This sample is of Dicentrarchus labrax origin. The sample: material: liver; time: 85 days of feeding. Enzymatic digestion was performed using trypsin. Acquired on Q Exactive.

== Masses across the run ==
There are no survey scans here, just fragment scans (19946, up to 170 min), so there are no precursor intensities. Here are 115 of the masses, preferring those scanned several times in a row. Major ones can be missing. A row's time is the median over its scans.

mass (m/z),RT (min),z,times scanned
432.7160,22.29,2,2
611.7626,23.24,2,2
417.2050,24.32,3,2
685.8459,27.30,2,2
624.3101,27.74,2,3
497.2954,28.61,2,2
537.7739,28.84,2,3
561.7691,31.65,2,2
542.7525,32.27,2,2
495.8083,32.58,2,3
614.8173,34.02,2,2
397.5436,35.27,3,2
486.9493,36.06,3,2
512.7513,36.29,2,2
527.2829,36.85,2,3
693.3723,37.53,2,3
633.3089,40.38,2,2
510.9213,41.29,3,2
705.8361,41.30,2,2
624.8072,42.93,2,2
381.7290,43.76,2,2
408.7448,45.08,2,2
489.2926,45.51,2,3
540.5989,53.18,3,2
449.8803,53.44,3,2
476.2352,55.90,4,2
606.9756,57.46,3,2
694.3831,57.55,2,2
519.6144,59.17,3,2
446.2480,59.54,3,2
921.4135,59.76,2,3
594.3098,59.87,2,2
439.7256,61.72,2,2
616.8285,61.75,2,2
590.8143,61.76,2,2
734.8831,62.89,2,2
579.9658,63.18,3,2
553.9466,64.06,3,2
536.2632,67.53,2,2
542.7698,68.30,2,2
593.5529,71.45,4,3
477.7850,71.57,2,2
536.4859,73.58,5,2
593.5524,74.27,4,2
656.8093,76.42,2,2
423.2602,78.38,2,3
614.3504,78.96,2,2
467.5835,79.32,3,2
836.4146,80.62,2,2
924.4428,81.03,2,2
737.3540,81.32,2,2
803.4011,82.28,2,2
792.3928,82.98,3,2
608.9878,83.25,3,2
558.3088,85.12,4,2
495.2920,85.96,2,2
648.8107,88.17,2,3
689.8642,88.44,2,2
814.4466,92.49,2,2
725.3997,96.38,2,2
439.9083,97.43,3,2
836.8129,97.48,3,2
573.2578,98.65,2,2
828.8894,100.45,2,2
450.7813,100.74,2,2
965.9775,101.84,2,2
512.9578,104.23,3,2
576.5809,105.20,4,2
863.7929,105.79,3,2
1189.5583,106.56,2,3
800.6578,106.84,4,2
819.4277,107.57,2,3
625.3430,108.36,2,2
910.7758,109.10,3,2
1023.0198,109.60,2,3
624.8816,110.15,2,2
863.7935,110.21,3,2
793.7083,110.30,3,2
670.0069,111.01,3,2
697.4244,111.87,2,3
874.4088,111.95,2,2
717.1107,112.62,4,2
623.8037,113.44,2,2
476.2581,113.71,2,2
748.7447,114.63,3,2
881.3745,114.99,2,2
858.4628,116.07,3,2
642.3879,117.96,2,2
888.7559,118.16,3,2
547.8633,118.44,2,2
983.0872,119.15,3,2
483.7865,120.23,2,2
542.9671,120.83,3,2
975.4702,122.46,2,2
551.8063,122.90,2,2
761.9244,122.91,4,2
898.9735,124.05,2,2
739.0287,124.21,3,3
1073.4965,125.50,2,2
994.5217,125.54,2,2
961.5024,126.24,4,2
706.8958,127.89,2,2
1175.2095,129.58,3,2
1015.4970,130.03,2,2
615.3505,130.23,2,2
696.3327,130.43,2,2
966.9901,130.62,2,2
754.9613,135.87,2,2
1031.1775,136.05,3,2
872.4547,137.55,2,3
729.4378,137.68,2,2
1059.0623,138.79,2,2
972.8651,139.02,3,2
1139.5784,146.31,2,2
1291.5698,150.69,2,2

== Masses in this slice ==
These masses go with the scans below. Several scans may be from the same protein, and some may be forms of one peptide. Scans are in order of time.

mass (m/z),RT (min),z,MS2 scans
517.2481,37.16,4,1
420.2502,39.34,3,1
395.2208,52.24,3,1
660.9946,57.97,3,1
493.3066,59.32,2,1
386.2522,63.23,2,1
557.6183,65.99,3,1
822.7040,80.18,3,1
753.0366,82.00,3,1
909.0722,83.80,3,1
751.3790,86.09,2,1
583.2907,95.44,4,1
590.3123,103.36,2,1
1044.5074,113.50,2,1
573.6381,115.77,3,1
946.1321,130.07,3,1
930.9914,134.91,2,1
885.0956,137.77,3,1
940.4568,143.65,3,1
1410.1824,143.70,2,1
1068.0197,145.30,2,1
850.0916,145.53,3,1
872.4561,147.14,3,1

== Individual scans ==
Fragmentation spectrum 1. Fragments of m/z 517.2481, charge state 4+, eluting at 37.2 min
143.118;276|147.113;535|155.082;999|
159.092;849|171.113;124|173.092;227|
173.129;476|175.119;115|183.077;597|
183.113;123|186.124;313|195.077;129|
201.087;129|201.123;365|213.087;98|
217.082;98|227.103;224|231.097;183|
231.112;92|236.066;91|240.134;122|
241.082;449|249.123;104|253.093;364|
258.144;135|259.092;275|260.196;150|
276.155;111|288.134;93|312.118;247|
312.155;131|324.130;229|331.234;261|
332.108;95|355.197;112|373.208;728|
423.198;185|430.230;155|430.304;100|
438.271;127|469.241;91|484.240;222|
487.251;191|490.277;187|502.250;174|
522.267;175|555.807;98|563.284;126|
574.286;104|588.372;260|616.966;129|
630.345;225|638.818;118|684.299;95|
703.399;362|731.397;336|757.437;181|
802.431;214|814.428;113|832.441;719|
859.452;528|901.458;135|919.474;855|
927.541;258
Possible sequences:
  EAEEFGKETWGATKEPEK | 0.99
Protein: Calreticulin (CALR, M9QRZ6)
Ion assignments: y_1 +K at 147.113 | y_2 +E at 276.155 | y_3 +P at 373.208 | y_4 +E at 502.250 | y_5 +K at 630.345 | y_6 +T at 731.397 | y_7 +A at 802.431 | y_8 +G at 859.452 | y_8++ at 430.230 | b_2 +EA at 201.087 | y_2-H2O at 258.144 | y_3-H2O at 355.197 | y_4-H2O at 484.240 | b_2-H2O at 183.077 | b_3-H2O at 312.118 | a_2 at 173.092 | imm. W at 159.092

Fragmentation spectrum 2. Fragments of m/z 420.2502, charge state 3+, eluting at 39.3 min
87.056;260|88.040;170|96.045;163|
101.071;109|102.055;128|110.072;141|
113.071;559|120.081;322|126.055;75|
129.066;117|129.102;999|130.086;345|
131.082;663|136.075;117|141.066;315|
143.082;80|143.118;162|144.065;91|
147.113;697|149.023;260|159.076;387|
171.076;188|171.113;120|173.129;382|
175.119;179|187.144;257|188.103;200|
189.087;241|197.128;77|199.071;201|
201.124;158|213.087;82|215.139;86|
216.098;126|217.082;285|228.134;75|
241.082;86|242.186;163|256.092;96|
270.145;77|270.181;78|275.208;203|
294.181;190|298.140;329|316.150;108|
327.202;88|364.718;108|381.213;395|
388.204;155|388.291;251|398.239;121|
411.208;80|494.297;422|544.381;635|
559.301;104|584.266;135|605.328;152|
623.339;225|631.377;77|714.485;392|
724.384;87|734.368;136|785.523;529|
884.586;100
Possible sequences:
  GTDTVAGIGVIKK | 0.99
Protein: Nicotinamide phosphoribosyltransferase (nampt1, A0A8C4IQ39)
Ion assignments: y_1 +K at 147.113 | y_2 +K at 275.208 | y_3 +I at 388.291 | y_5 +GV at 544.381 | y_7 +GI at 714.485 | y_8 +A at 785.523 | y_9 +V at 884.586 | b_2 +GT at 159.076 | y_1-H2O at 129.102 | y_1-NH3 at 130.086 | b_2-H2O at 141.066 | b_3-H2O at 256.092 | b_7-H2O at 584.266 | a_2 at 131.082 | int. VAG at 228.134 | int. IGV at 270.181 | int. DTV-H2O at 298.140 | int. DTV at 316.150 | int. GIGV at 327.202 | imm. D at 88.040

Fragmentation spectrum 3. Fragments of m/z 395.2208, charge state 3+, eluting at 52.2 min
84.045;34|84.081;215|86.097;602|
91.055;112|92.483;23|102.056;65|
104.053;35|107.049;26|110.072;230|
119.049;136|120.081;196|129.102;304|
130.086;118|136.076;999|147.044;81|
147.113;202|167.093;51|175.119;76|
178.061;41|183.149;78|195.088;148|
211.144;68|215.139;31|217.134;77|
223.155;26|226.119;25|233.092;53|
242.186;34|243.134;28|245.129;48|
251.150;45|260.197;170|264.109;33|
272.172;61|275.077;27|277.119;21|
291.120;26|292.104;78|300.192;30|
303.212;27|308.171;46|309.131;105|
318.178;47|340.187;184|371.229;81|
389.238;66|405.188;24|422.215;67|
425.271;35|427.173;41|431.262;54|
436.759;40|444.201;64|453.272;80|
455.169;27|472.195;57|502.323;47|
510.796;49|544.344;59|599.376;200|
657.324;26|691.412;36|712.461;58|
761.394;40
Possible sequences:
  YNGHLPIEIK | 0.99
Protein: Nicotinamide phosphoribosyltransferase (nampt1, A0A8C4IQ39)
Ion assignments: y_1 +K at 147.113 | y_2 +I at 260.197 | y_3 +E at 389.238 | y_4 +I at 502.323 | y_5 +P at 599.376 | y_5++ at 300.192 | y_6 +L at 712.461 | y_9++ +NGH at 510.796 | b_4 at 472.195 | y_1-H2O at 129.102 | y_1-NH3 at 130.086 | y_2-H2O at 242.186 | y_3-H2O at 371.229 | b_4-NH3 at 455.169 | a_4 at 444.201 | int. GH-CO at 167.093 | int. LP-CO at 183.149 | int. GH at 195.088 | int. LP at 211.144 | int. IE-CO at 215.139 | int. HL-CO at 223.155 | int. IE at 243.134 | int. HL at 251.150 | int. GHL at 308.171 | int. NGH at 309.131 | int. PIE at 340.187 | int. NGHL at 422.215 | int. LPIE at 453.272 | imm. E-H2O at 84.045 | imm. K-NH3 at 84.081 | imm. L/I at 86.097 | imm. E at 102.056 | imm. H at 110.072 | imm. Y at 136.076

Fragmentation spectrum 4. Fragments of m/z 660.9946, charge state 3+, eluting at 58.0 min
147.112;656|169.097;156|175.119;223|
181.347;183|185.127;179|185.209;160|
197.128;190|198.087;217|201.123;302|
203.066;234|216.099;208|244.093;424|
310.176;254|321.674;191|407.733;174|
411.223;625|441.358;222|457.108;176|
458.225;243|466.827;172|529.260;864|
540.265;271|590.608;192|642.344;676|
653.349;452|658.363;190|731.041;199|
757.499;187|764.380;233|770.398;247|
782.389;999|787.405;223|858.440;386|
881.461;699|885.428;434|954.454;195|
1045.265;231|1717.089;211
Possible sequences:
  KEEAALQDSQVELETYK | 0.99
Protein: RUN and FYVE domain-containing protein 1 (rufy1, A0A8C4HHS4)
Ion assignments: y_1 +K at 147.112 | y_2 +Y at 310.176 | y_3 +T at 411.223 | y_4 +E at 540.265 | y_5 +L at 653.349 | y_6 +E at 782.389 | y_7 +V at 881.461 | b_4 at 458.225 | b_5 +A at 529.260 | b_6 +L at 642.344 | b_6++ at 321.674 | b_7 +Q at 770.398 | b_8 +D at 885.428 | y_6-H2O at 764.380 | b_9-H2O at 954.454 | int. AL at 185.127 | int. SQ-H2O at 198.087 | int. DS at 203.066 | int. SQ at 216.099 | int. QD at 244.093

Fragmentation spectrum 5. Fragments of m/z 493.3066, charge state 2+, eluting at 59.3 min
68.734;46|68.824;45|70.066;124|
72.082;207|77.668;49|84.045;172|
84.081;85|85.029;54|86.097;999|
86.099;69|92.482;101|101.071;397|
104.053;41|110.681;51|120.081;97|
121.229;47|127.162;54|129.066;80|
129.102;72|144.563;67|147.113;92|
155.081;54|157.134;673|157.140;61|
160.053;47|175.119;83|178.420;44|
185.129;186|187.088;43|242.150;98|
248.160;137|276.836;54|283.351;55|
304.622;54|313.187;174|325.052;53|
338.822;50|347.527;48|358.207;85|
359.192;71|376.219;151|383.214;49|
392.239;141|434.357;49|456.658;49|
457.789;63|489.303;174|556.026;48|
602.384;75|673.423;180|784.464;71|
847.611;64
Possible sequences:
  ALQALLQTK | 0.99
Protein: B30.2/SPRY domain-containing protein (si:ch211-14a17.10, A0A8P4GA14)
Ion assignments: y_1 +K at 147.113 | y_2 +T at 248.160 | y_3 +Q at 376.219 | y_4 +L at 489.303 | y_5 +L at 602.384 | y_6 +A at 673.423 | y_8++ +LQ at 457.789 | b_2 +AL at 185.129 | b_3 +Q at 313.187 | y_1-H2O at 129.102 | y_3-H2O at 358.207 | y_3-NH3 at 359.192 | y_7-NH3 at 784.464 | y_7-H2O++ at 392.239 | a_2 at 157.134 | int. LQ at 242.150 | imm. Q-NH3 at 84.045 | imm. K-NH3 at 84.081 | imm. L/I at 86.097 | imm. Q at 101.071

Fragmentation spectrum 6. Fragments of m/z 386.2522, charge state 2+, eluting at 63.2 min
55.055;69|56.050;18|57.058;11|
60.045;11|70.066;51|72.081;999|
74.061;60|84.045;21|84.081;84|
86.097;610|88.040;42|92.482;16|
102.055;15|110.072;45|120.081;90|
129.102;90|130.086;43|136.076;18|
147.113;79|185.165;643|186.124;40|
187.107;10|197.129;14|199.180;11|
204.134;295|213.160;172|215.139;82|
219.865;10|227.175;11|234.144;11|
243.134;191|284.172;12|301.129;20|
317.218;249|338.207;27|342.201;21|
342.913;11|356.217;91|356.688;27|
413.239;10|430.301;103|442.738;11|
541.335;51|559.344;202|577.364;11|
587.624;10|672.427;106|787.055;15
Possible sequences:
  VLEILGK | 0.99
Protein: Nicotinamide phosphoribosyltransferase (nampt1, A0A8C4IQ39)
Ion assignments: y_1 +K at 147.113 | y_2 +G at 204.134 | y_3 +L at 317.218 | y_4 +I at 430.301 | y_5 +E at 559.344 | y_6 +L at 672.427 | b_2 +VL at 213.160 | b_3 +E at 342.201 | y_1-H2O at 129.102 | y_1-NH3 at 130.086 | y_2-H2O at 186.124 | y_2-NH3 at 187.107 | y_5-H2O at 541.335 | a_2 at 185.165 | int. IL-CO at 199.180 | int. LE-CO at 215.139 | int. IL at 227.175 | int. LE at 243.134 | int. LEI-H2O at 338.207 | int. LEI at 356.217 | int. EILG at 413.239 | imm. V at 72.081 | imm. E-H2O at 84.045 | imm. K-NH3 at 84.081 | imm. L/I at 86.097 | imm. E at 102.055

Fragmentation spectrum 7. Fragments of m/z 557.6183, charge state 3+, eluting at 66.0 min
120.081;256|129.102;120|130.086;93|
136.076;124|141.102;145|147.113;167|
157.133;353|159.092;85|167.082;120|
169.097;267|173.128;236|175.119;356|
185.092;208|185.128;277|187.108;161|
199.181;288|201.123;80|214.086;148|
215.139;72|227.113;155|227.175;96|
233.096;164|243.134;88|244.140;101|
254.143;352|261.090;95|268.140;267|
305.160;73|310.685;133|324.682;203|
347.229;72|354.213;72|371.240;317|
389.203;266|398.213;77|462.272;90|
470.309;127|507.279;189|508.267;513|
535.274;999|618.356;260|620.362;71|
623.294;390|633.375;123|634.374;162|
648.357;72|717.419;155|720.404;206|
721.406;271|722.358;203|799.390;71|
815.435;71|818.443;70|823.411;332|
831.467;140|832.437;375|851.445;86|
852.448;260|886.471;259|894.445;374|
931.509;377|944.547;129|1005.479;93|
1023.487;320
Possible sequences:
  SRPGHLEATVDWFR | 0.99
Protein: inorganic diphosphatase (ppa2, A0A8C4EEG3)
Ion assignments: y_1 +R at 175.119 | y_3 +WF at 508.267 | y_4 +D at 623.294 | y_5 +V at 722.358 | y_6 +T at 823.411 | y_7 +A at 894.445 | y_8 +E at 1023.487 | b_2 +SR at 244.140 | b_4 +PG at 398.213 | b_5 +H at 535.274 | b_5++ at 268.140 | b_6 +L at 648.357 | b_6++ at 324.682 | b_7++ +E at 389.203 | y_2-NH3 at 305.160 | y_8-H2O at 1005.479 | b_2-NH3 at 227.113 | a_5 at 507.279 | a_6 at 620.362 | imm. F at 120.081 | imm. W at 159.092

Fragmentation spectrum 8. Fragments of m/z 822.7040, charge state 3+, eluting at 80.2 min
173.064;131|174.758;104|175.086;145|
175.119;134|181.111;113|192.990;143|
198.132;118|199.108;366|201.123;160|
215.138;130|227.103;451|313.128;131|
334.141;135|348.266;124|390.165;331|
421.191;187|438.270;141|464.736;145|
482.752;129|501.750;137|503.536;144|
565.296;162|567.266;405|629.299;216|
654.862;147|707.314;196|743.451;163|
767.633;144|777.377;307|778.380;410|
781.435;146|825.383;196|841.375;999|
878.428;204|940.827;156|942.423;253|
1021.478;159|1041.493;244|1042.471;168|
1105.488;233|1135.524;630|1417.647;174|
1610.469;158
Possible sequences:
  GSWVHPEIDNPEYTPDATM[Oxidation]YK | 0.90
Protein: Calreticulin (CALR, M9QRZ6)
Ion assignments: y_5 at 629.299 | y_7 +PD at 841.375 | y_7++ at 421.191 | y_8 +T at 942.423 | y_9 +Y at 1105.488 | b_5 at 567.266 | b_9 at 1021.478 | b_10 +N at 1135.524 | y_5-CH4SO at 565.296 | y_7-CH4SO at 777.377 | y_8-CH4SO at 878.428 | y_9-CH4SO at 1041.493 | b_3-H2O at 313.128 | int. PEY at 390.165

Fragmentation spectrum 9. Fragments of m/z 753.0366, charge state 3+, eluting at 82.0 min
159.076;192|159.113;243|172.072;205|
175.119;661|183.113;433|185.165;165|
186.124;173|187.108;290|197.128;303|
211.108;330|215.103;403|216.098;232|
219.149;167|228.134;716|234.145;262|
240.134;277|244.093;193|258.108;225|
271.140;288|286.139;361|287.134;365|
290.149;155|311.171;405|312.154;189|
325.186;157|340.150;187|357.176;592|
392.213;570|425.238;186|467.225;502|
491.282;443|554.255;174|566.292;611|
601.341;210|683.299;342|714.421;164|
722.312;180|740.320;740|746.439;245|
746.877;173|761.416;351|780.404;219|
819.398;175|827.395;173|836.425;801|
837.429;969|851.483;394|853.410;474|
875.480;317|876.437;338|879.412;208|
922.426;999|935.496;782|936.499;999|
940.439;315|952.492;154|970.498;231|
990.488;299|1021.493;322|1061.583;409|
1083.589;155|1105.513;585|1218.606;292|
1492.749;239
Possible sequences:
  HSELSEGISVLDNN[Deamidated]GNVVGTSK | 0.98
Protein: Sidoreflexin (sfxn5a, A0A8C4I6Y8)
Ion assignments: y_2 +SK at 234.145 | y_4 +GT at 392.213 | y_5 +V at 491.282 | y_8 +GNV at 761.416 | y_9 +N[Deamidated] at 876.437 | y_10 +N at 990.488 | y_11 +D at 1105.513 | y_12 +L at 1218.606 | y_19++ at 952.492 | b_4 at 467.225 | b_5 +S at 554.255 | b_6 +E at 683.299 | b_7 +G at 740.320 | b_8 +I at 853.410 | b_9 +S at 940.439 | b_7-H2O at 722.312 | b_9-H2O at 922.426 | b_10-H2O at 1021.493 | int. GNV at 271.140

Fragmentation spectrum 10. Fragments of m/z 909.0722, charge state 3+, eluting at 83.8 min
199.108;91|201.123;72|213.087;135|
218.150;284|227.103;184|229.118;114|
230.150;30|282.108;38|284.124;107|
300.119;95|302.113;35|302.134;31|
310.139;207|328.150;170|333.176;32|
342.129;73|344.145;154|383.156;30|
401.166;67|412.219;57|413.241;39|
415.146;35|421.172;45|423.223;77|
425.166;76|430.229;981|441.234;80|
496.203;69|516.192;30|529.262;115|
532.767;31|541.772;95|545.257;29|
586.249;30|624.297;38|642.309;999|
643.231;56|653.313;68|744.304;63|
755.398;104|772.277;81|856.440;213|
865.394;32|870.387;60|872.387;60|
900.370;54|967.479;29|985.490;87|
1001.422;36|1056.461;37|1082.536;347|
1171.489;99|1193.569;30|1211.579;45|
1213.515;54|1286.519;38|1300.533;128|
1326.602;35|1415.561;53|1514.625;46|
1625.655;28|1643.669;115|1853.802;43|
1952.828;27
Possible sequences:
  IDDPSDTKPEDWDEPETIPDPDAK | 0.99
Protein: Calreticulin (CALR, M9QRZ6)
Ion assignments: y_2 +AK at 218.150 | y_3 +D at 333.176 | y_4 +P at 430.229 | y_5 +D at 545.257 | y_6 +P at 642.309 | y_7 +I at 755.398 | y_8 +T at 856.440 | y_9 +E at 985.490 | y_10 +P at 1082.536 | y_10++ at 541.772 | y_11 +E at 1211.579 | y_12 +D at 1326.602 | y_16 at 1853.802 | b_2 +ID at 229.118 | b_3 +D at 344.145 | b_7 at 744.304 | b_11 at 1213.515 | b_13 +WD at 1514.625 | b_14 +E at 1643.669 | y_4-H2O at 412.219 | y_6-H2O at 624.297 | y_9-H2O at 967.479 | y_10-H2O++ at 532.767 | y_11-H2O at 1193.569 | b_14-H2O at 1625.655 | a_2 at 201.123 | int. PE-CO at 199.108 | int. DP at 213.087 | int. PE at 227.103 | int. TK at 230.150 | int. DPS-H2O at 282.108 | int. PDA at 284.124 | int. DPS at 300.119 | int. DW at 302.113 | int. PDP at 310.139 | int. PET at 328.150 | int. PED at 342.129 | int. PSDT at 401.166 | int. DDPS at 415.146 | int. IPDP at 423.223 | int. PDPD at 425.166 | int. PETI at 441.234 | int. PDPDA at 496.203 | int. PSDTK at 529.262 | int. PEDWD at 643.231 | int. PETIPD at 653.313 | int. PEDWDE at 772.277

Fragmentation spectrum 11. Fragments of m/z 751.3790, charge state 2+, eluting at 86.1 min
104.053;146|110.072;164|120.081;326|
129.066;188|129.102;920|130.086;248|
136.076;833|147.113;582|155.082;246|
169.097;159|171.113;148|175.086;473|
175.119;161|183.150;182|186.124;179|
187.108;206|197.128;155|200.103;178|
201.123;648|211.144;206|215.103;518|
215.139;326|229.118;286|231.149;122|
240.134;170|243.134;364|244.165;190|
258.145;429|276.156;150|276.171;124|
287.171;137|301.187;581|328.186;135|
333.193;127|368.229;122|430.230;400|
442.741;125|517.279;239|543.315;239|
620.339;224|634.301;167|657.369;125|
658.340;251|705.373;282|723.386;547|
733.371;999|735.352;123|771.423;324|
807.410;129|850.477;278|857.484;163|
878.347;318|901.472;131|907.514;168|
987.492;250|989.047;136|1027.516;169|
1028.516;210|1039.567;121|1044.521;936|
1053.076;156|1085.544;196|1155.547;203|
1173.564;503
Possible sequences: no confident match

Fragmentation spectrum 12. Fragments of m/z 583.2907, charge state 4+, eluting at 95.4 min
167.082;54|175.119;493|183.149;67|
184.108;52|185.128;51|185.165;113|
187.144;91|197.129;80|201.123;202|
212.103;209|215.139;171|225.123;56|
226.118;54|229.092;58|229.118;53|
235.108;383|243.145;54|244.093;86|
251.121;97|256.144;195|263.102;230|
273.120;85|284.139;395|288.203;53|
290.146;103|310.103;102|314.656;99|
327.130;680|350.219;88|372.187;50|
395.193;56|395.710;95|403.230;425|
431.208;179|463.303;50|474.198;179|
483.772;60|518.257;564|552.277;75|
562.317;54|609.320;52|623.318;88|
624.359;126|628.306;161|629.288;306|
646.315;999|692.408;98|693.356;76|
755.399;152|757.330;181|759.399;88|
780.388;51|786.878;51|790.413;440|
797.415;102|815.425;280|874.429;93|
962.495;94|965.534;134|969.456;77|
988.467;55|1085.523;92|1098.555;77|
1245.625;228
Possible sequences:
  NKEKDTVPWFPNDIQDLDR | 0.99
Protein: Phenylalanine-4-hydroxylase (pah, A0A8C4NXA4)
Ion assignments: y_1 +R at 175.119 | y_2 +D at 290.146 | y_3 +L at 403.230 | y_4 +D at 518.257 | y_5 +Q at 646.315 | y_6 +I at 759.399 | y_7 +D at 874.429 | y_8 +N at 988.467 | y_9 +P at 1085.523 | b_2 +NK at 243.145 | b_3 +E at 372.187 | b_7 at 815.425 | b_9 +PW at 1098.555 | b_10 +F at 1245.625 | b_10++ at 623.318 | y_2-NH3 at 273.120 | y_4-NH3++ at 251.121 | y_5-H2O at 628.306 | y_5-NH3 at 629.288 | y_5-H2O++ at 314.656 | b_2-NH3 at 226.118 | b_7-H2O at 797.415 | int. PN-CO at 184.108 | int. VP at 197.129 | int. TV at 201.123 | int. PN at 212.103 | int. DI at 229.118 | int. QD at 244.093 | int. PW-CO at 256.144 | int. PW at 284.139 | int. PND at 327.130 | int. PWF at 431.208 | int. FPND at 474.198 | int. PWFPND at 757.330

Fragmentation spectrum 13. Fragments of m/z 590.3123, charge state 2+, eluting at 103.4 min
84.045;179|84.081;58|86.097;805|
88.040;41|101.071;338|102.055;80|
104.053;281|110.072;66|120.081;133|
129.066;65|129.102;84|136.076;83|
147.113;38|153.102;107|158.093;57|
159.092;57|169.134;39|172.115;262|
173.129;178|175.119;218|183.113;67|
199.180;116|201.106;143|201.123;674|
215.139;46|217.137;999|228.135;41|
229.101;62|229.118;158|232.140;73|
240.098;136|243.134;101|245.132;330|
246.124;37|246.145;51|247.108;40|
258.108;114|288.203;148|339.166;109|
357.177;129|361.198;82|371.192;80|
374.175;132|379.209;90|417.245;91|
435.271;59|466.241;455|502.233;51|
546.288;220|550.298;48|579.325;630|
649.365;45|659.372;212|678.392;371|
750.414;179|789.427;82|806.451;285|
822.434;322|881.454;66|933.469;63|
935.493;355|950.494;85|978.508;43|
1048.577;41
Possible sequences:
  MLEQVLSFGR | 0.99
Protein: Cationic amino acid transporter 2 (slc7a2, A0A8C4HTQ5)
Ion assignments: y_1 +R at 175.119 | y_2 +G at 232.140 | y_3 +F at 379.209 | y_4 +S at 466.241 | y_5 +L at 579.325 | y_6 +V at 678.392 | y_7 +Q at 806.451 | y_8 +E at 935.493 | y_9 +L at 1048.577 | b_2 +ML at 245.132 | b_3 +E at 374.175 | b_4 +Q at 502.233 | y_1-NH3 at 158.093 | y_3-H2O at 361.198 | y_7-NH3 at 789.427 | a_2 at 217.137 | int. LS-CO at 173.129 | int. LS-H2O at 183.113 | int. LS at 201.123 | int. LE-CO at 215.139 | int. QV at 228.135 | int. EQ-H2O at 240.098 | int. LE at 243.134 | int. EQ at 258.108 | int. EQV-H2O at 339.166 | int. EQV at 357.177 | int. LEQ at 371.192 | imm. E-H2O at 84.045 | imm. L/I at 86.097 | imm. Q at 101.071 | imm. E at 102.055 | imm. M at 104.053 | imm. F at 120.081

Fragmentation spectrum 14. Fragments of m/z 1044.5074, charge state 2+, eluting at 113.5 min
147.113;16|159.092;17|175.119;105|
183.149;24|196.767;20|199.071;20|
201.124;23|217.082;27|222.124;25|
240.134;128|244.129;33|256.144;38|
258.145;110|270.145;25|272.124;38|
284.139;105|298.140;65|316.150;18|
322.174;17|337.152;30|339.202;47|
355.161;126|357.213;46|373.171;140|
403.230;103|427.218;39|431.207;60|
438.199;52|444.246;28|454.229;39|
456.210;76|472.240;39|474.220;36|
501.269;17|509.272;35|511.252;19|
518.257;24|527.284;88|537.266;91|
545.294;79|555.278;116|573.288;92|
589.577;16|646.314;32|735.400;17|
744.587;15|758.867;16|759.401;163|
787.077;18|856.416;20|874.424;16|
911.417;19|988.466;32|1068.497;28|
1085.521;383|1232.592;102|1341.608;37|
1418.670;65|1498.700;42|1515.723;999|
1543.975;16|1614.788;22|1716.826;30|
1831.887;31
Relative to scan 12, this peptide measures about 242.13 Da lighter. Recurring here: scan 12's y_1, y_3, y_4, y_5, y_6, y_7, y_8 and y_9. Shifted by that mass: scan 12's b_7 to 573.288 (b_5 here), b_9 to 856.416 (b_7 here).
Possible sequences:
  EKDTVPWFPNDIQDLDR | 0.99
Protein: Phenylalanine-4-hydroxylase (pah, A0A8C4NXA4)
Ion assignments: y_1 +R at 175.119 | y_3 +LD at 403.230 | y_4 +D at 518.257 | y_5 +Q at 646.314 | y_6 +I at 759.401 | y_7 +D at 874.424 | y_8 +N at 988.466 | y_9 +P at 1085.521 | y_10 +F at 1232.592 | y_11 +W at 1418.670 | y_12 +P at 1515.723 | y_13 +V at 1614.788 | b_2 +EK at 258.145 | b_3 +D at 373.171 | b_4 +T at 474.220 | b_5 +V at 573.288 | b_7 +PW at 856.416 | y_9-NH3 at 1068.497 | y_12-NH3 at 1498.700 | b_2-H2O at 240.134 | b_3-H2O at 355.161 | b_4-H2O at 456.210 | b_5-H2O at 555.278 | a_5 at 545.294 | int. DT-H2O at 199.071 | int. TV at 201.124 | int. DT at 217.082 | int. KD at 244.129 | int. PW-CO at 256.144 | int. PW at 284.139 | int. DTV-H2O at 298.140 | int. DTV at 316.150 | int. PWF at 431.207 | int. KDTV at 444.246 | imm. W at 159.092

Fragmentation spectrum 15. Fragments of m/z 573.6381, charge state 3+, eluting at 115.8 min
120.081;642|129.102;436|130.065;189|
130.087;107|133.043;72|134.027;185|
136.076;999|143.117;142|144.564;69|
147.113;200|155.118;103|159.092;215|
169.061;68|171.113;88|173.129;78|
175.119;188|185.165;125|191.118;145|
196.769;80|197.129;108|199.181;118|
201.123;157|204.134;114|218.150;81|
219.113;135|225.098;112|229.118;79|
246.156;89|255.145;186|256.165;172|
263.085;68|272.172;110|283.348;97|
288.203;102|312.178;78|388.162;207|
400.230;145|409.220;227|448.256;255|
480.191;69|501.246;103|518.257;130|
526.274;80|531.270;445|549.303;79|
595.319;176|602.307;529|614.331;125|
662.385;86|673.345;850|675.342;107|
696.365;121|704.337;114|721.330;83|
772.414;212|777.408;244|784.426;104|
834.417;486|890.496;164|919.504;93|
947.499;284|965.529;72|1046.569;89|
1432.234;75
Possible sequences:
  SHYILYGLVAAMQPR | 0.99
Protein: 26S proteasome non-ATPase regulatory subunit 2 (A0A8C4GVS0)
Ion assignments: y_1 +R at 175.119 | y_2 +P at 272.172 | y_3 +Q at 400.230 | y_4 +M at 531.270 | y_5 +A at 602.307 | y_6 +A at 673.345 | y_7 +V at 772.414 | b_2 +SH at 225.098 | b_3 +Y at 388.162 | b_4 +I at 501.246 | b_5 +L at 614.331 | b_7 +YG at 834.417 | b_8 +L at 947.499 | b_9 +V at 1046.569 | y_2-NH3 at 255.145 | a_8 at 919.504 | int. GL-CO at 143.117 | int. GL at 171.113 | imm. Y at 136.076

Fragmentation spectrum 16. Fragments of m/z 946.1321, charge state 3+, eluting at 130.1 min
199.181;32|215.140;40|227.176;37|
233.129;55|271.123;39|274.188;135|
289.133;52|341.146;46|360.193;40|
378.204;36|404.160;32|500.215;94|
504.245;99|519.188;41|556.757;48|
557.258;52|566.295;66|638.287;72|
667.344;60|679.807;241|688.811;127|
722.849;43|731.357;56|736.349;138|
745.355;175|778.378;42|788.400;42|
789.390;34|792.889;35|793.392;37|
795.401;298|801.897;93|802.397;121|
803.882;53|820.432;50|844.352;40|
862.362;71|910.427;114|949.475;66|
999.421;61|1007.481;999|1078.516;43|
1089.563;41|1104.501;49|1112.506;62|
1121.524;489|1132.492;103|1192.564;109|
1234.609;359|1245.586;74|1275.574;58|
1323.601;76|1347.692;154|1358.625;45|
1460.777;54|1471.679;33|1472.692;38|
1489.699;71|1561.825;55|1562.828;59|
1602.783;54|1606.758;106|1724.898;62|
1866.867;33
Possible sequences:
  C[Carbamidomethyl]KDDELTHLYTLILNPDQTYEVR | 0.99
Protein: Calreticulin (CALR, M9QRZ6)
Ion assignments: y_2 +VR at 274.188 | y_4 +YE at 566.295 | y_5 +T at 667.344 | y_6 +Q at 795.401 | y_7 +D at 910.427 | y_8 +P at 1007.481 | y_8++ at 504.245 | y_9 +N at 1121.524 | y_10 +L at 1234.609 | y_11 +I at 1347.692 | y_12 +L at 1460.777 | y_13 +T at 1561.825 | y_14 +Y at 1724.898 | b_2 +C[Carbamidomethyl]K at 289.133 | b_3 +D at 404.160 | b_4 +D at 519.188 | b_7 +ELT at 862.362 | b_8 +H at 999.421 | b_8++ at 500.215 | b_9 +L at 1112.506 | b_9++ at 556.757 | b_10 +Y at 1275.574 | b_10++ at 638.287 | b_11++ +T at 688.811 | b_12 +L at 1489.699 | b_12++ at 745.355 | b_13 +I at 1602.783 | b_13++ at 801.897 | y_6-NH3 at 778.378 | y_9-NH3 at 1104.501 | b_2-H2O at 271.123 | b_7-H2O at 844.352 | b_11-H2O++ at 679.807 | b_12-H2O at 1471.679 | b_12-H2O++ at 736.349 | b_13-H2O++ at 792.889 | int. LI-CO at 199.181 | int. LT at 215.140 | int. LI at 227.176 | int. PDQ at 341.146 | int. LYT-H2O at 360.193 | int. LYT at 378.204 | b_9++ isotope at 557.258 | b_13-H2O++ isotope at 793.392 | b_13++ isotope at 802.397 | b_12-H2O isotope at 1472.692 | y_13 isotope at 1562.828

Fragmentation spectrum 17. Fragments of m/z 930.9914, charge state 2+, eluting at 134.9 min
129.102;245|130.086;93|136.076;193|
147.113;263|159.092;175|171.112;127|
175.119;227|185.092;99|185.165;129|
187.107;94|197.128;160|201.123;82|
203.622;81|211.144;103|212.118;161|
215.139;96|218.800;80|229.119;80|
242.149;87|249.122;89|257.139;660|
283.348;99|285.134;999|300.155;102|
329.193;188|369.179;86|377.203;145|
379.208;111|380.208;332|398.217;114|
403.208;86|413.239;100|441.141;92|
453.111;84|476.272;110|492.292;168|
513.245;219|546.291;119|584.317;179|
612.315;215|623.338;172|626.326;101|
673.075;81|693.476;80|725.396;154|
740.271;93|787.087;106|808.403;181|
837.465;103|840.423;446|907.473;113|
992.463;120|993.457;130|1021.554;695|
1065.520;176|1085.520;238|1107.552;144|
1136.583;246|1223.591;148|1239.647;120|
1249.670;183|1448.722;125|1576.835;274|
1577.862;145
Possible sequences:
  HFLDVIDPSTLFVTEK | 0.99
Protein: Sidoreflexin (sfxn5a, A0A8C4I6Y8)
Ion assignments: y_1 +K at 147.113 | y_3 +TE at 377.203 | y_4 +V at 476.272 | y_5 +F at 623.338 | y_7 +TL at 837.465 | y_9 +PS at 1021.554 | y_10 +D at 1136.583 | y_11 +I at 1249.670 | y_14 +LDV at 1576.835 | b_2 +HF at 285.134 | b_3 +L at 398.217 | b_4 +D at 513.245 | b_5 +V at 612.315 | b_6 +I at 725.396 | b_7 +D at 840.423 | y_1-H2O at 129.102 | y_1-NH3 at 130.086 | y_8-NH3 at 907.473 | b_3-H2O at 380.208 | b_10-H2O at 1107.552 | a_2 at 257.139 | a_5 at 584.317 | int. PS at 185.092 | int. TL-H2O at 197.128 | int. VT at 201.123 | int. TL at 215.139 | int. LD at 229.119 | int. PSTLF at 546.291

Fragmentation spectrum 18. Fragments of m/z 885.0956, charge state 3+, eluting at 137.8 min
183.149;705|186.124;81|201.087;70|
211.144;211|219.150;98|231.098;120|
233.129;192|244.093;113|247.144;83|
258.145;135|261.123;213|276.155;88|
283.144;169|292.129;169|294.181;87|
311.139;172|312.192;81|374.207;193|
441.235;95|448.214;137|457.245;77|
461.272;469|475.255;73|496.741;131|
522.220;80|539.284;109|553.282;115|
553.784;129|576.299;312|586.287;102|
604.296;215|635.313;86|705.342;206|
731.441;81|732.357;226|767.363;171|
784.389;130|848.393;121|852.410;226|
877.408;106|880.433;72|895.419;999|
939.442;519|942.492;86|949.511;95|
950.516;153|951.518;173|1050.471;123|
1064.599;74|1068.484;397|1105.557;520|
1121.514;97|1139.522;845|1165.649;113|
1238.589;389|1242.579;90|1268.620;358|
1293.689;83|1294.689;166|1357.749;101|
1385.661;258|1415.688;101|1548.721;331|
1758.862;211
Possible sequences:
  PYITEYQPIYFVAESFEDGKEK | 0.50
  YPITEYQPIYFVAESFEDGKEK | 0.20
The order of two neighbouring residues is in doubt.
Ion assignments under the best match: y_2 +EK at 276.155 | y_4 +GK at 461.272 | y_5 +D at 576.299 | y_6 +E at 705.342 | y_7 +F at 852.410 | y_8 +S at 939.442 | y_9 +E at 1068.484 | y_10 +A at 1139.522 | y_11 +V at 1238.589 | y_12 +F at 1385.661 | y_13 +Y at 1548.721 | y_15 +PI at 1758.862 | b_2 +PY at 261.123 | b_3 +I at 374.207 | b_4 +T at 475.255 | b_5 +E at 604.296 | b_6 +Y at 767.363 | b_7 +Q at 895.419 | b_9 +PI at 1105.557 | b_10 +Y at 1268.620 | b_11 +F at 1415.688 | y_2-H2O at 258.145 | y_9-H2O at 1050.471 | y_10-H2O at 1121.514 | b_4-H2O at 457.245 | b_5-H2O at 586.287 | b_7-H2O at 877.408 | a_2 at 233.129 | int. PI-CO at 183.149 | int. GK at 186.124 | int. AE at 201.087 | int. PI at 211.144 | int. FV-CO at 219.150 | int. TE at 231.098 | int. FV at 247.144 | int. YF-CO at 283.144 | int. YQ at 292.129 | int. YF at 311.139 | int. TEYQ at 522.220

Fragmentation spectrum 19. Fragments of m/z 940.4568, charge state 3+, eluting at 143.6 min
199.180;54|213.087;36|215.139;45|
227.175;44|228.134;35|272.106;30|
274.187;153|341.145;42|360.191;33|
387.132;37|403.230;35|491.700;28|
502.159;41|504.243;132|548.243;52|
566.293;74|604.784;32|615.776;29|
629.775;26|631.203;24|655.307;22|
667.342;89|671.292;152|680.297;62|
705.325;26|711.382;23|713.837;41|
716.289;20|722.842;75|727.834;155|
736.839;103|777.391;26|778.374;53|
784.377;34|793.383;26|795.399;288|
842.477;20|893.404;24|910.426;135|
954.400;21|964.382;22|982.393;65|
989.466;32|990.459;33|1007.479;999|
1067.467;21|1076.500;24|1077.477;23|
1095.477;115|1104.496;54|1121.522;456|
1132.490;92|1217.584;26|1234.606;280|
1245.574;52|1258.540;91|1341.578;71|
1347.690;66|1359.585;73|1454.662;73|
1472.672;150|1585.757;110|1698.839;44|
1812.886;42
Against scan 16, this peptide measures about 17.03 Da lighter. Recurring here: scan 16's y_5, y_6, y_7, y_8, y_8++, y_9, y_10 and y_11. Moved by the same mass, divided by the ion's charge: that scan's b_2 to 272.106, b_3 to 387.132, b_4 to 502.159, b_8 to 982.393, b_8++ to 491.700.
Possible sequences:
  C[Pyro-carbamidomethyl]KDDELTHLYTLILNPDQTYEVR | 0.75
Protein: Calreticulin (CALR, M9QRZ6), if the peptide is right
Ion assignments: y_2 +VR at 274.187 | y_3 +E at 403.230 | y_4 +Y at 566.293 | y_5 +T at 667.342 | y_6 +Q at 795.399 | y_7 +D at 910.426 | y_8 +P at 1007.479 | y_8++ at 504.243 | y_9 +N at 1121.522 | y_10 +L at 1234.606 | y_11 +I at 1347.690 | b_2 +C[Pyro-carbamidomethyl]K at 272.106 | b_3 +D at 387.132 | b_4 +D at 502.159 | b_5 +E at 631.203 | b_8 +LTH at 982.393 | b_8++ at 491.700 | b_9 +L at 1095.477 | b_9++ at 548.243 | b_10 +Y at 1258.540 | b_10++ at 629.775 | b_11 +T at 1359.585 | b_11++ at 680.297 | b_12 +L at 1472.672 | b_12++ at 736.839 | b_13 +I at 1585.757 | b_13++ at 793.383 | b_14 +L at 1698.839 | b_15 +N at 1812.886 | y_6-H2O at 777.391 | y_6-NH3 at 778.374 | y_7-NH3 at 893.404 | y_8-H2O at 989.466 | y_8-NH3 at 990.459 | y_9-NH3 at 1104.496 | y_10-NH3 at 1217.584 | b_8-H2O at 964.382 | b_11-H2O at 1341.578 | b_11-H2O++ at 671.292 | b_12-H2O at 1454.662 | b_12-H2O++ at 727.834 | b_13-H2O++ at 784.377 | a_8 at 954.400 | int. LI-CO at 199.180 | int. PD at 213.087 | int. LT at 215.139 | int. LI at 227.175 | int. LN at 228.134 | int. PDQ at 341.145

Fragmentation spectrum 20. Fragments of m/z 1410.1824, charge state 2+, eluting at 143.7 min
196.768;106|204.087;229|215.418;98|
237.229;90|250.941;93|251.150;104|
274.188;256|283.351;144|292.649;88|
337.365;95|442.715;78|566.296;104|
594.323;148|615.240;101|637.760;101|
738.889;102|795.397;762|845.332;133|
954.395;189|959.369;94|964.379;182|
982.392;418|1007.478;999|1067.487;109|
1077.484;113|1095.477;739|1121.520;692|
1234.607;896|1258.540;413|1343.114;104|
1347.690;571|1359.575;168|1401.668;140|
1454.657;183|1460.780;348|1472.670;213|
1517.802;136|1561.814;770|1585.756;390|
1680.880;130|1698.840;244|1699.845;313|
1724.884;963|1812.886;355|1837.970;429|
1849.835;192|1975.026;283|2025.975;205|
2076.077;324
Compared with scan 16, the neutral mass is about 17.02 Da lighter. Shared peaks include that scan's y_6, y_8, y_9, y_10, y_11, y_12, y_13 and y_14. Moved by the same mass: that scan's b_7 to 845.332, b_8 to 982.392, b_9 to 1095.477, b_10 to 1258.540, b_12 to 1472.670.
Possible sequences:
  C[Pyro-carbamidomethyl]KDDELTHLYTLILNPDQTYEVR | 0.70
Protein: Calreticulin (CALR, M9QRZ6), if the peptide is right
Ion assignments: y_2 +VR at 274.188 | y_4 +YE at 566.296 | y_6 +QT at 795.397 | y_8 +PD at 1007.478 | y_9 +N at 1121.520 | y_10 +L at 1234.607 | y_11 +I at 1347.690 | y_12 +L at 1460.780 | y_13 +T at 1561.814 | y_14 +Y at 1724.884 | y_15 +L at 1837.970 | y_16 +H at 1975.026 | y_17 +T at 2076.077 | b_7 at 845.332 | b_8 +H at 982.392 | b_9 +L at 1095.477 | b_10 +Y at 1258.540 | b_11 +T at 1359.575 | b_12 +L at 1472.670 | b_13 +I at 1585.756 | b_14 +L at 1698.840 | b_15 +N at 1812.886 | b_8-H2O at 964.379 | b_12-H2O at 1454.657 | a_8 at 954.395 | a_9 at 1067.487 | parent-NH3++ at 1401.668 | int. HL at 251.150 | b_14 isotope at 1699.845

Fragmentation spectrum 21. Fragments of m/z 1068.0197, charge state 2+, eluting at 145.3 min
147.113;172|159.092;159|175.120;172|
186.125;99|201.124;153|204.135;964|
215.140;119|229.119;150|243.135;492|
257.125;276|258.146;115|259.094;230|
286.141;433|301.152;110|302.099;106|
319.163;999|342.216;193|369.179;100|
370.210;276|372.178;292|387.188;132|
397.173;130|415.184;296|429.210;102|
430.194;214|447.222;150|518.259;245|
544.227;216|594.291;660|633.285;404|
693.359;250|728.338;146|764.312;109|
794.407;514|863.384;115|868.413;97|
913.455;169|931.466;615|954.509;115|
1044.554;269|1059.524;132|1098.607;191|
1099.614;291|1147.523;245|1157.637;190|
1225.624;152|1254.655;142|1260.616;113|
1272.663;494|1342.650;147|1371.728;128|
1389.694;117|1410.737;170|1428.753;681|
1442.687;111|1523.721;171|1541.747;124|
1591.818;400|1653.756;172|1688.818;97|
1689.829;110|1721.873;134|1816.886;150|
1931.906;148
Possible sequences:
  GDLEEYGVDLLHTVFQN[Deamidated]GK | 0.99
Protein: Nicotinamide phosphoribosyltransferase (nampt1, A0A8C4IQ39)
Ion assignments: y_1 +K at 147.113 | y_2 +G at 204.135 | y_3 +N[Deamidated] at 319.163 | y_4 +Q at 447.222 | y_5 +F at 594.291 | y_6 +V at 693.359 | y_7 +T at 794.407 | y_8 +H at 931.466 | y_9 +L at 1044.554 | y_10 +L at 1157.637 | y_11 +D at 1272.663 | y_12 +V at 1371.728 | y_13 +G at 1428.753 | y_14 +Y at 1591.818 | b_3 +GDL at 286.141 | b_4 +E at 415.184 | b_5 +E at 544.227 | b_7 +YG at 764.312 | b_8 +V at 863.384 | b_13 at 1442.687 | b_14 +V at 1541.747 | b_15 +F at 1688.818 | b_16 +Q at 1816.886 | b_17 +N[Deamidated] at 1931.906 | y_2-H2O at 186.125 | y_3-H2O at 301.152 | y_4-H2O at 429.210 | y_4-NH3 at 430.194 | y_8-H2O at 913.455 | y_11-H2O at 1254.655 | y_13-H2O at 1410.737 | b_4-H2O at 397.173 | a_3 at 258.146 | a_4 at 387.188 | int. TV at 201.124 | int. LE-CO at 215.140 | int. DL at 229.119 | int. LE at 243.135 | int. EE at 259.094 | int. LEE at 372.178 | b_15 isotope at 1689.829

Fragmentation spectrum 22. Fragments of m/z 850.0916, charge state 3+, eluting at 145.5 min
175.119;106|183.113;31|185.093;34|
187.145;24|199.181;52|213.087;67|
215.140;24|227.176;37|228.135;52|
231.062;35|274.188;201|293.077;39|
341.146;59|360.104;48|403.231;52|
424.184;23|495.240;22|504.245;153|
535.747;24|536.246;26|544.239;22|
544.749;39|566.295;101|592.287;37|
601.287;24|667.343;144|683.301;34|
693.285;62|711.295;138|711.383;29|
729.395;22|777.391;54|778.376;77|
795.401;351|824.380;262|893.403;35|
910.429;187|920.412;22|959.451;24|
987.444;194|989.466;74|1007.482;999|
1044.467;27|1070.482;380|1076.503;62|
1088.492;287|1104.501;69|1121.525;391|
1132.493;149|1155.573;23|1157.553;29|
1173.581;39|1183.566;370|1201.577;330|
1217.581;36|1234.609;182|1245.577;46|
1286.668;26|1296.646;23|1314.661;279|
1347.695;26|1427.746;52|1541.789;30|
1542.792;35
Compared with scan 16, this peptide measures about 288.12 Da lighter. Shared peaks include scan 16's y_5, y_6, y_7, y_8, y_8++, y_9, y_10 and y_11. Moved by the same mass, divided by the ion's charge: that scan's b_4 to 231.062 (b_2 here), b_8 to 711.295 (b_6 here), b_9 to 824.380 (b_7 here), b_10 to 987.444 (b_8 here), b_11++ to 544.749 (b_9++ here).
Possible sequences:
  DDELTHLYTLILNPDQTYEVR | 0.99
Protein: Calreticulin (CALR, M9QRZ6)
Ion assignments: y_1 +R at 175.119 | y_2 +V at 274.188 | y_3 +E at 403.231 | y_4 +Y at 566.295 | y_5 +T at 667.343 | y_6 +Q at 795.401 | y_7 +D at 910.429 | y_8 +P at 1007.482 | y_8++ at 504.245 | y_9 +N at 1121.525 | y_10 +L at 1234.609 | y_11 +I at 1347.695 | b_2 +DD at 231.062 | b_3 +E at 360.104 | b_6 +LTH at 711.295 | b_7 +L at 824.380 | b_8 +Y at 987.444 | b_9 +T at 1088.492 | b_9++ at 544.749 | b_10 +L at 1201.577 | b_10++ at 601.287 | b_11 +I at 1314.661 | b_12 +L at 1427.746 | b_13 +N at 1541.789 | y_6-H2O at 777.391 | y_6-NH3 at 778.376 | y_7-NH3 at 893.403 | y_8-H2O at 989.466 | y_8-H2O++ at 495.240 | y_9-NH3 at 1104.501 | y_10-NH3 at 1217.581 | b_6-H2O at 693.285 | b_9-H2O at 1070.482 | b_9-H2O++ at 535.747 | b_10-H2O at 1183.566 | b_10-H2O++ at 592.287 | b_11-H2O at 1296.646 | a_6 at 683.301 | a_8 at 959.451 | a_10 at 1173.581 | a_11 at 1286.668 | int. PD-CO at 185.093 | int. LT-CO at 187.145 | int. LI-CO at 199.181 | int. PD at 213.087 | int. LT at 215.140 | int. LI at 227.176 | int. LN at 228.135 | int. PDQ at 341.146 | b_9-H2O++ isotope at 536.246 | b_13 isotope at 1542.792

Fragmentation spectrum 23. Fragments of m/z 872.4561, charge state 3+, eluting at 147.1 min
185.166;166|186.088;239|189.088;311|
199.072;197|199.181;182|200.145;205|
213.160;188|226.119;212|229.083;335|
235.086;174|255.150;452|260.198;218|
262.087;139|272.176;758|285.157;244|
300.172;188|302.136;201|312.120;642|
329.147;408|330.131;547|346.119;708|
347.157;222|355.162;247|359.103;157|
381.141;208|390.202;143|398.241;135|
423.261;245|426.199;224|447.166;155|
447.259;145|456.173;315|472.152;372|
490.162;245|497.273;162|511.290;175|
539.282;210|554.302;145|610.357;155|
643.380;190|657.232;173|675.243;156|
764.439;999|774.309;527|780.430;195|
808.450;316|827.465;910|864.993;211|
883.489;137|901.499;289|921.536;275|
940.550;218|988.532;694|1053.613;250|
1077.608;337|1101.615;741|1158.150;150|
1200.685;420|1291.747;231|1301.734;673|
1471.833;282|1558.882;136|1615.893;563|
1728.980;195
Possible sequences:
  [Acetyl]-ADTC[Carbamidomethyl]GQVLLGSGLTVLSHPLMYIK | 0.99
Protein: Mitochondrial carrier homolog 2 (mtch2, A0A8P4GPP4)
Ion assignments: y_2 +IK at 260.198 | y_3 +Y at 423.261 | y_4 +M at 554.302 | y_6 +PL at 764.439 | y_7 +H at 901.499 | y_8 +S at 988.532 | y_9 +L at 1101.615 | y_10 +V at 1200.685 | y_11 +T at 1301.734 | y_13 +GL at 1471.833 | y_14 +S at 1558.882 | y_15 +G at 1615.893 | y_15++ at 808.450 | y_16 +L at 1728.980 | y_16++ at 864.993 | y_17++ +L at 921.536 | b_2 +[Acetyl]-AD at 229.083 | b_3 +T at 330.131 | b_4 +C[Carbamidomethyl] at 490.162 | b_6 +GQ at 675.243 | b_7 +V at 774.309 | b_3-H2O at 312.120 | b_4-H2O at 472.152 | b_6-H2O at 657.232 | a_3 at 302.136 | int. VL-CO at 185.166 | int. GQ at 186.088 | int. VL at 213.160 | int. TC[Carbamidomethyl] at 262.087 | int. GQV at 285.157 | int. C[Carbamidomethyl]GQ at 346.119 | int. GQVL at 398.241 | int. TC[Carbamidomethyl]GQ at 447.166
Probably co-isolated: WLPAGEALLQMITIHLPSPVTAQK, charge 3, m/z 872.15; its peaks: b_2 at 300.172 | y_4 at 447.259 | y_6 at 643.380 | y_8 at 827.465 | y_9 at 940.550 | y_10 at 1077.608 | y_12 at 1291.747

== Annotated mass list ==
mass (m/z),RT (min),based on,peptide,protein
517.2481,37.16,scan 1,EAEEFGKETWGATKEPEK,CALR
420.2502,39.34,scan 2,GTDTVAGIGVIKK,nampt1
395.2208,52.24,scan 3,YNGHLPIEIK,nampt1
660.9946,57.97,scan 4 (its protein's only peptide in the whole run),KEEAALQDSQVELETYK,rufy1 (rests on one peptide)
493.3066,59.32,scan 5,ALQALLQTK,si:ch211-14a17.10
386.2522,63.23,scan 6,VLEILGK,nampt1
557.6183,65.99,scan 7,SRPGHLEATVDWFR,ppa2
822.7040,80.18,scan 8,GSWVHPEIDNPEYTPDATM[Oxidation]YK,CALR
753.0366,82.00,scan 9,HSELSEGISVLDNN[Deamidated]GNVVGTSK,sfxn5a
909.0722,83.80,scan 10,IDDPSDTKPEDWDEPETIPDPDAK,CALR
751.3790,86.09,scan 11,unknown,-
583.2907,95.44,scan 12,NKEKDTVPWFPNDIQDLDR,pah
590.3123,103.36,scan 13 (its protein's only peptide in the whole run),MLEQVLSFGR,slc7a2 (rests on one peptide)
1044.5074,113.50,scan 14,EKDTVPWFPNDIQDLDR,pah
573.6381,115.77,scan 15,SHYILYGLVAAMQPR,26S proteasome non-ATPase regulatory subunit 2 (A0A8C4GVS0)
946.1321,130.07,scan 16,C[Carbamidomethyl]KDDELTHLYTLILNPDQTYEVR,CALR
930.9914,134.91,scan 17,HFLDVIDPSTLFVTEK,sfxn5a
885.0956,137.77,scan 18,PYITEYQPIYFVAESFEDGKEK (uncertain),-
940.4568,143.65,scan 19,C[Pyro-carbamidomethyl]KDDELTHLYTLILNPDQTYEVR (uncertain),"CALR, if the peptide is right"
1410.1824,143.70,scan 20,C[Pyro-carbamidomethyl]KDDELTHLYTLILNPDQTYEVR (uncertain),"CALR, if the peptide is right"
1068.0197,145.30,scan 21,GDLEEYGVDLLHTVFQN[Deamidated]GK,nampt1
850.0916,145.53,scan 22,DDELTHLYTLILNPDQTYEVR,CALR
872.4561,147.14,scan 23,[Acetyl]-ADTC[Carbamidomethyl]GQVLLGSGLTVLSHPLMYIK,mtch2

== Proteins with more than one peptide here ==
- Scans 1, 8, 10, 16 and 22: 5 peptides of Calreticulin (CALR, M9QRZ6). These scans cover residues 164-186, 226-249, 288-308 and 339-356 of its 426 residues. Scans 19 and 20 may belong here too.
- Scans 2, 3, 6 and 21: 4 peptides of Nicotinamide phosphoribosyltransferase (nampt1, A0A8C4IQ39). These scans cover residues 107-116, 216-228, 323-329 and 447-465 of its 491 residues.
- Scans 9 and 17: 2 peptides of Sidoreflexin (sfxn5a, A0A8C4I6Y8). These scans cover residues 25-40 and 203-224 of its 322 residues.
- Scans 12 and 14: 2 peptides of Phenylalanine-4-hydroxylase (pah, A0A8C4NXA4). These scans cover residues 120-138 of its 460 residues.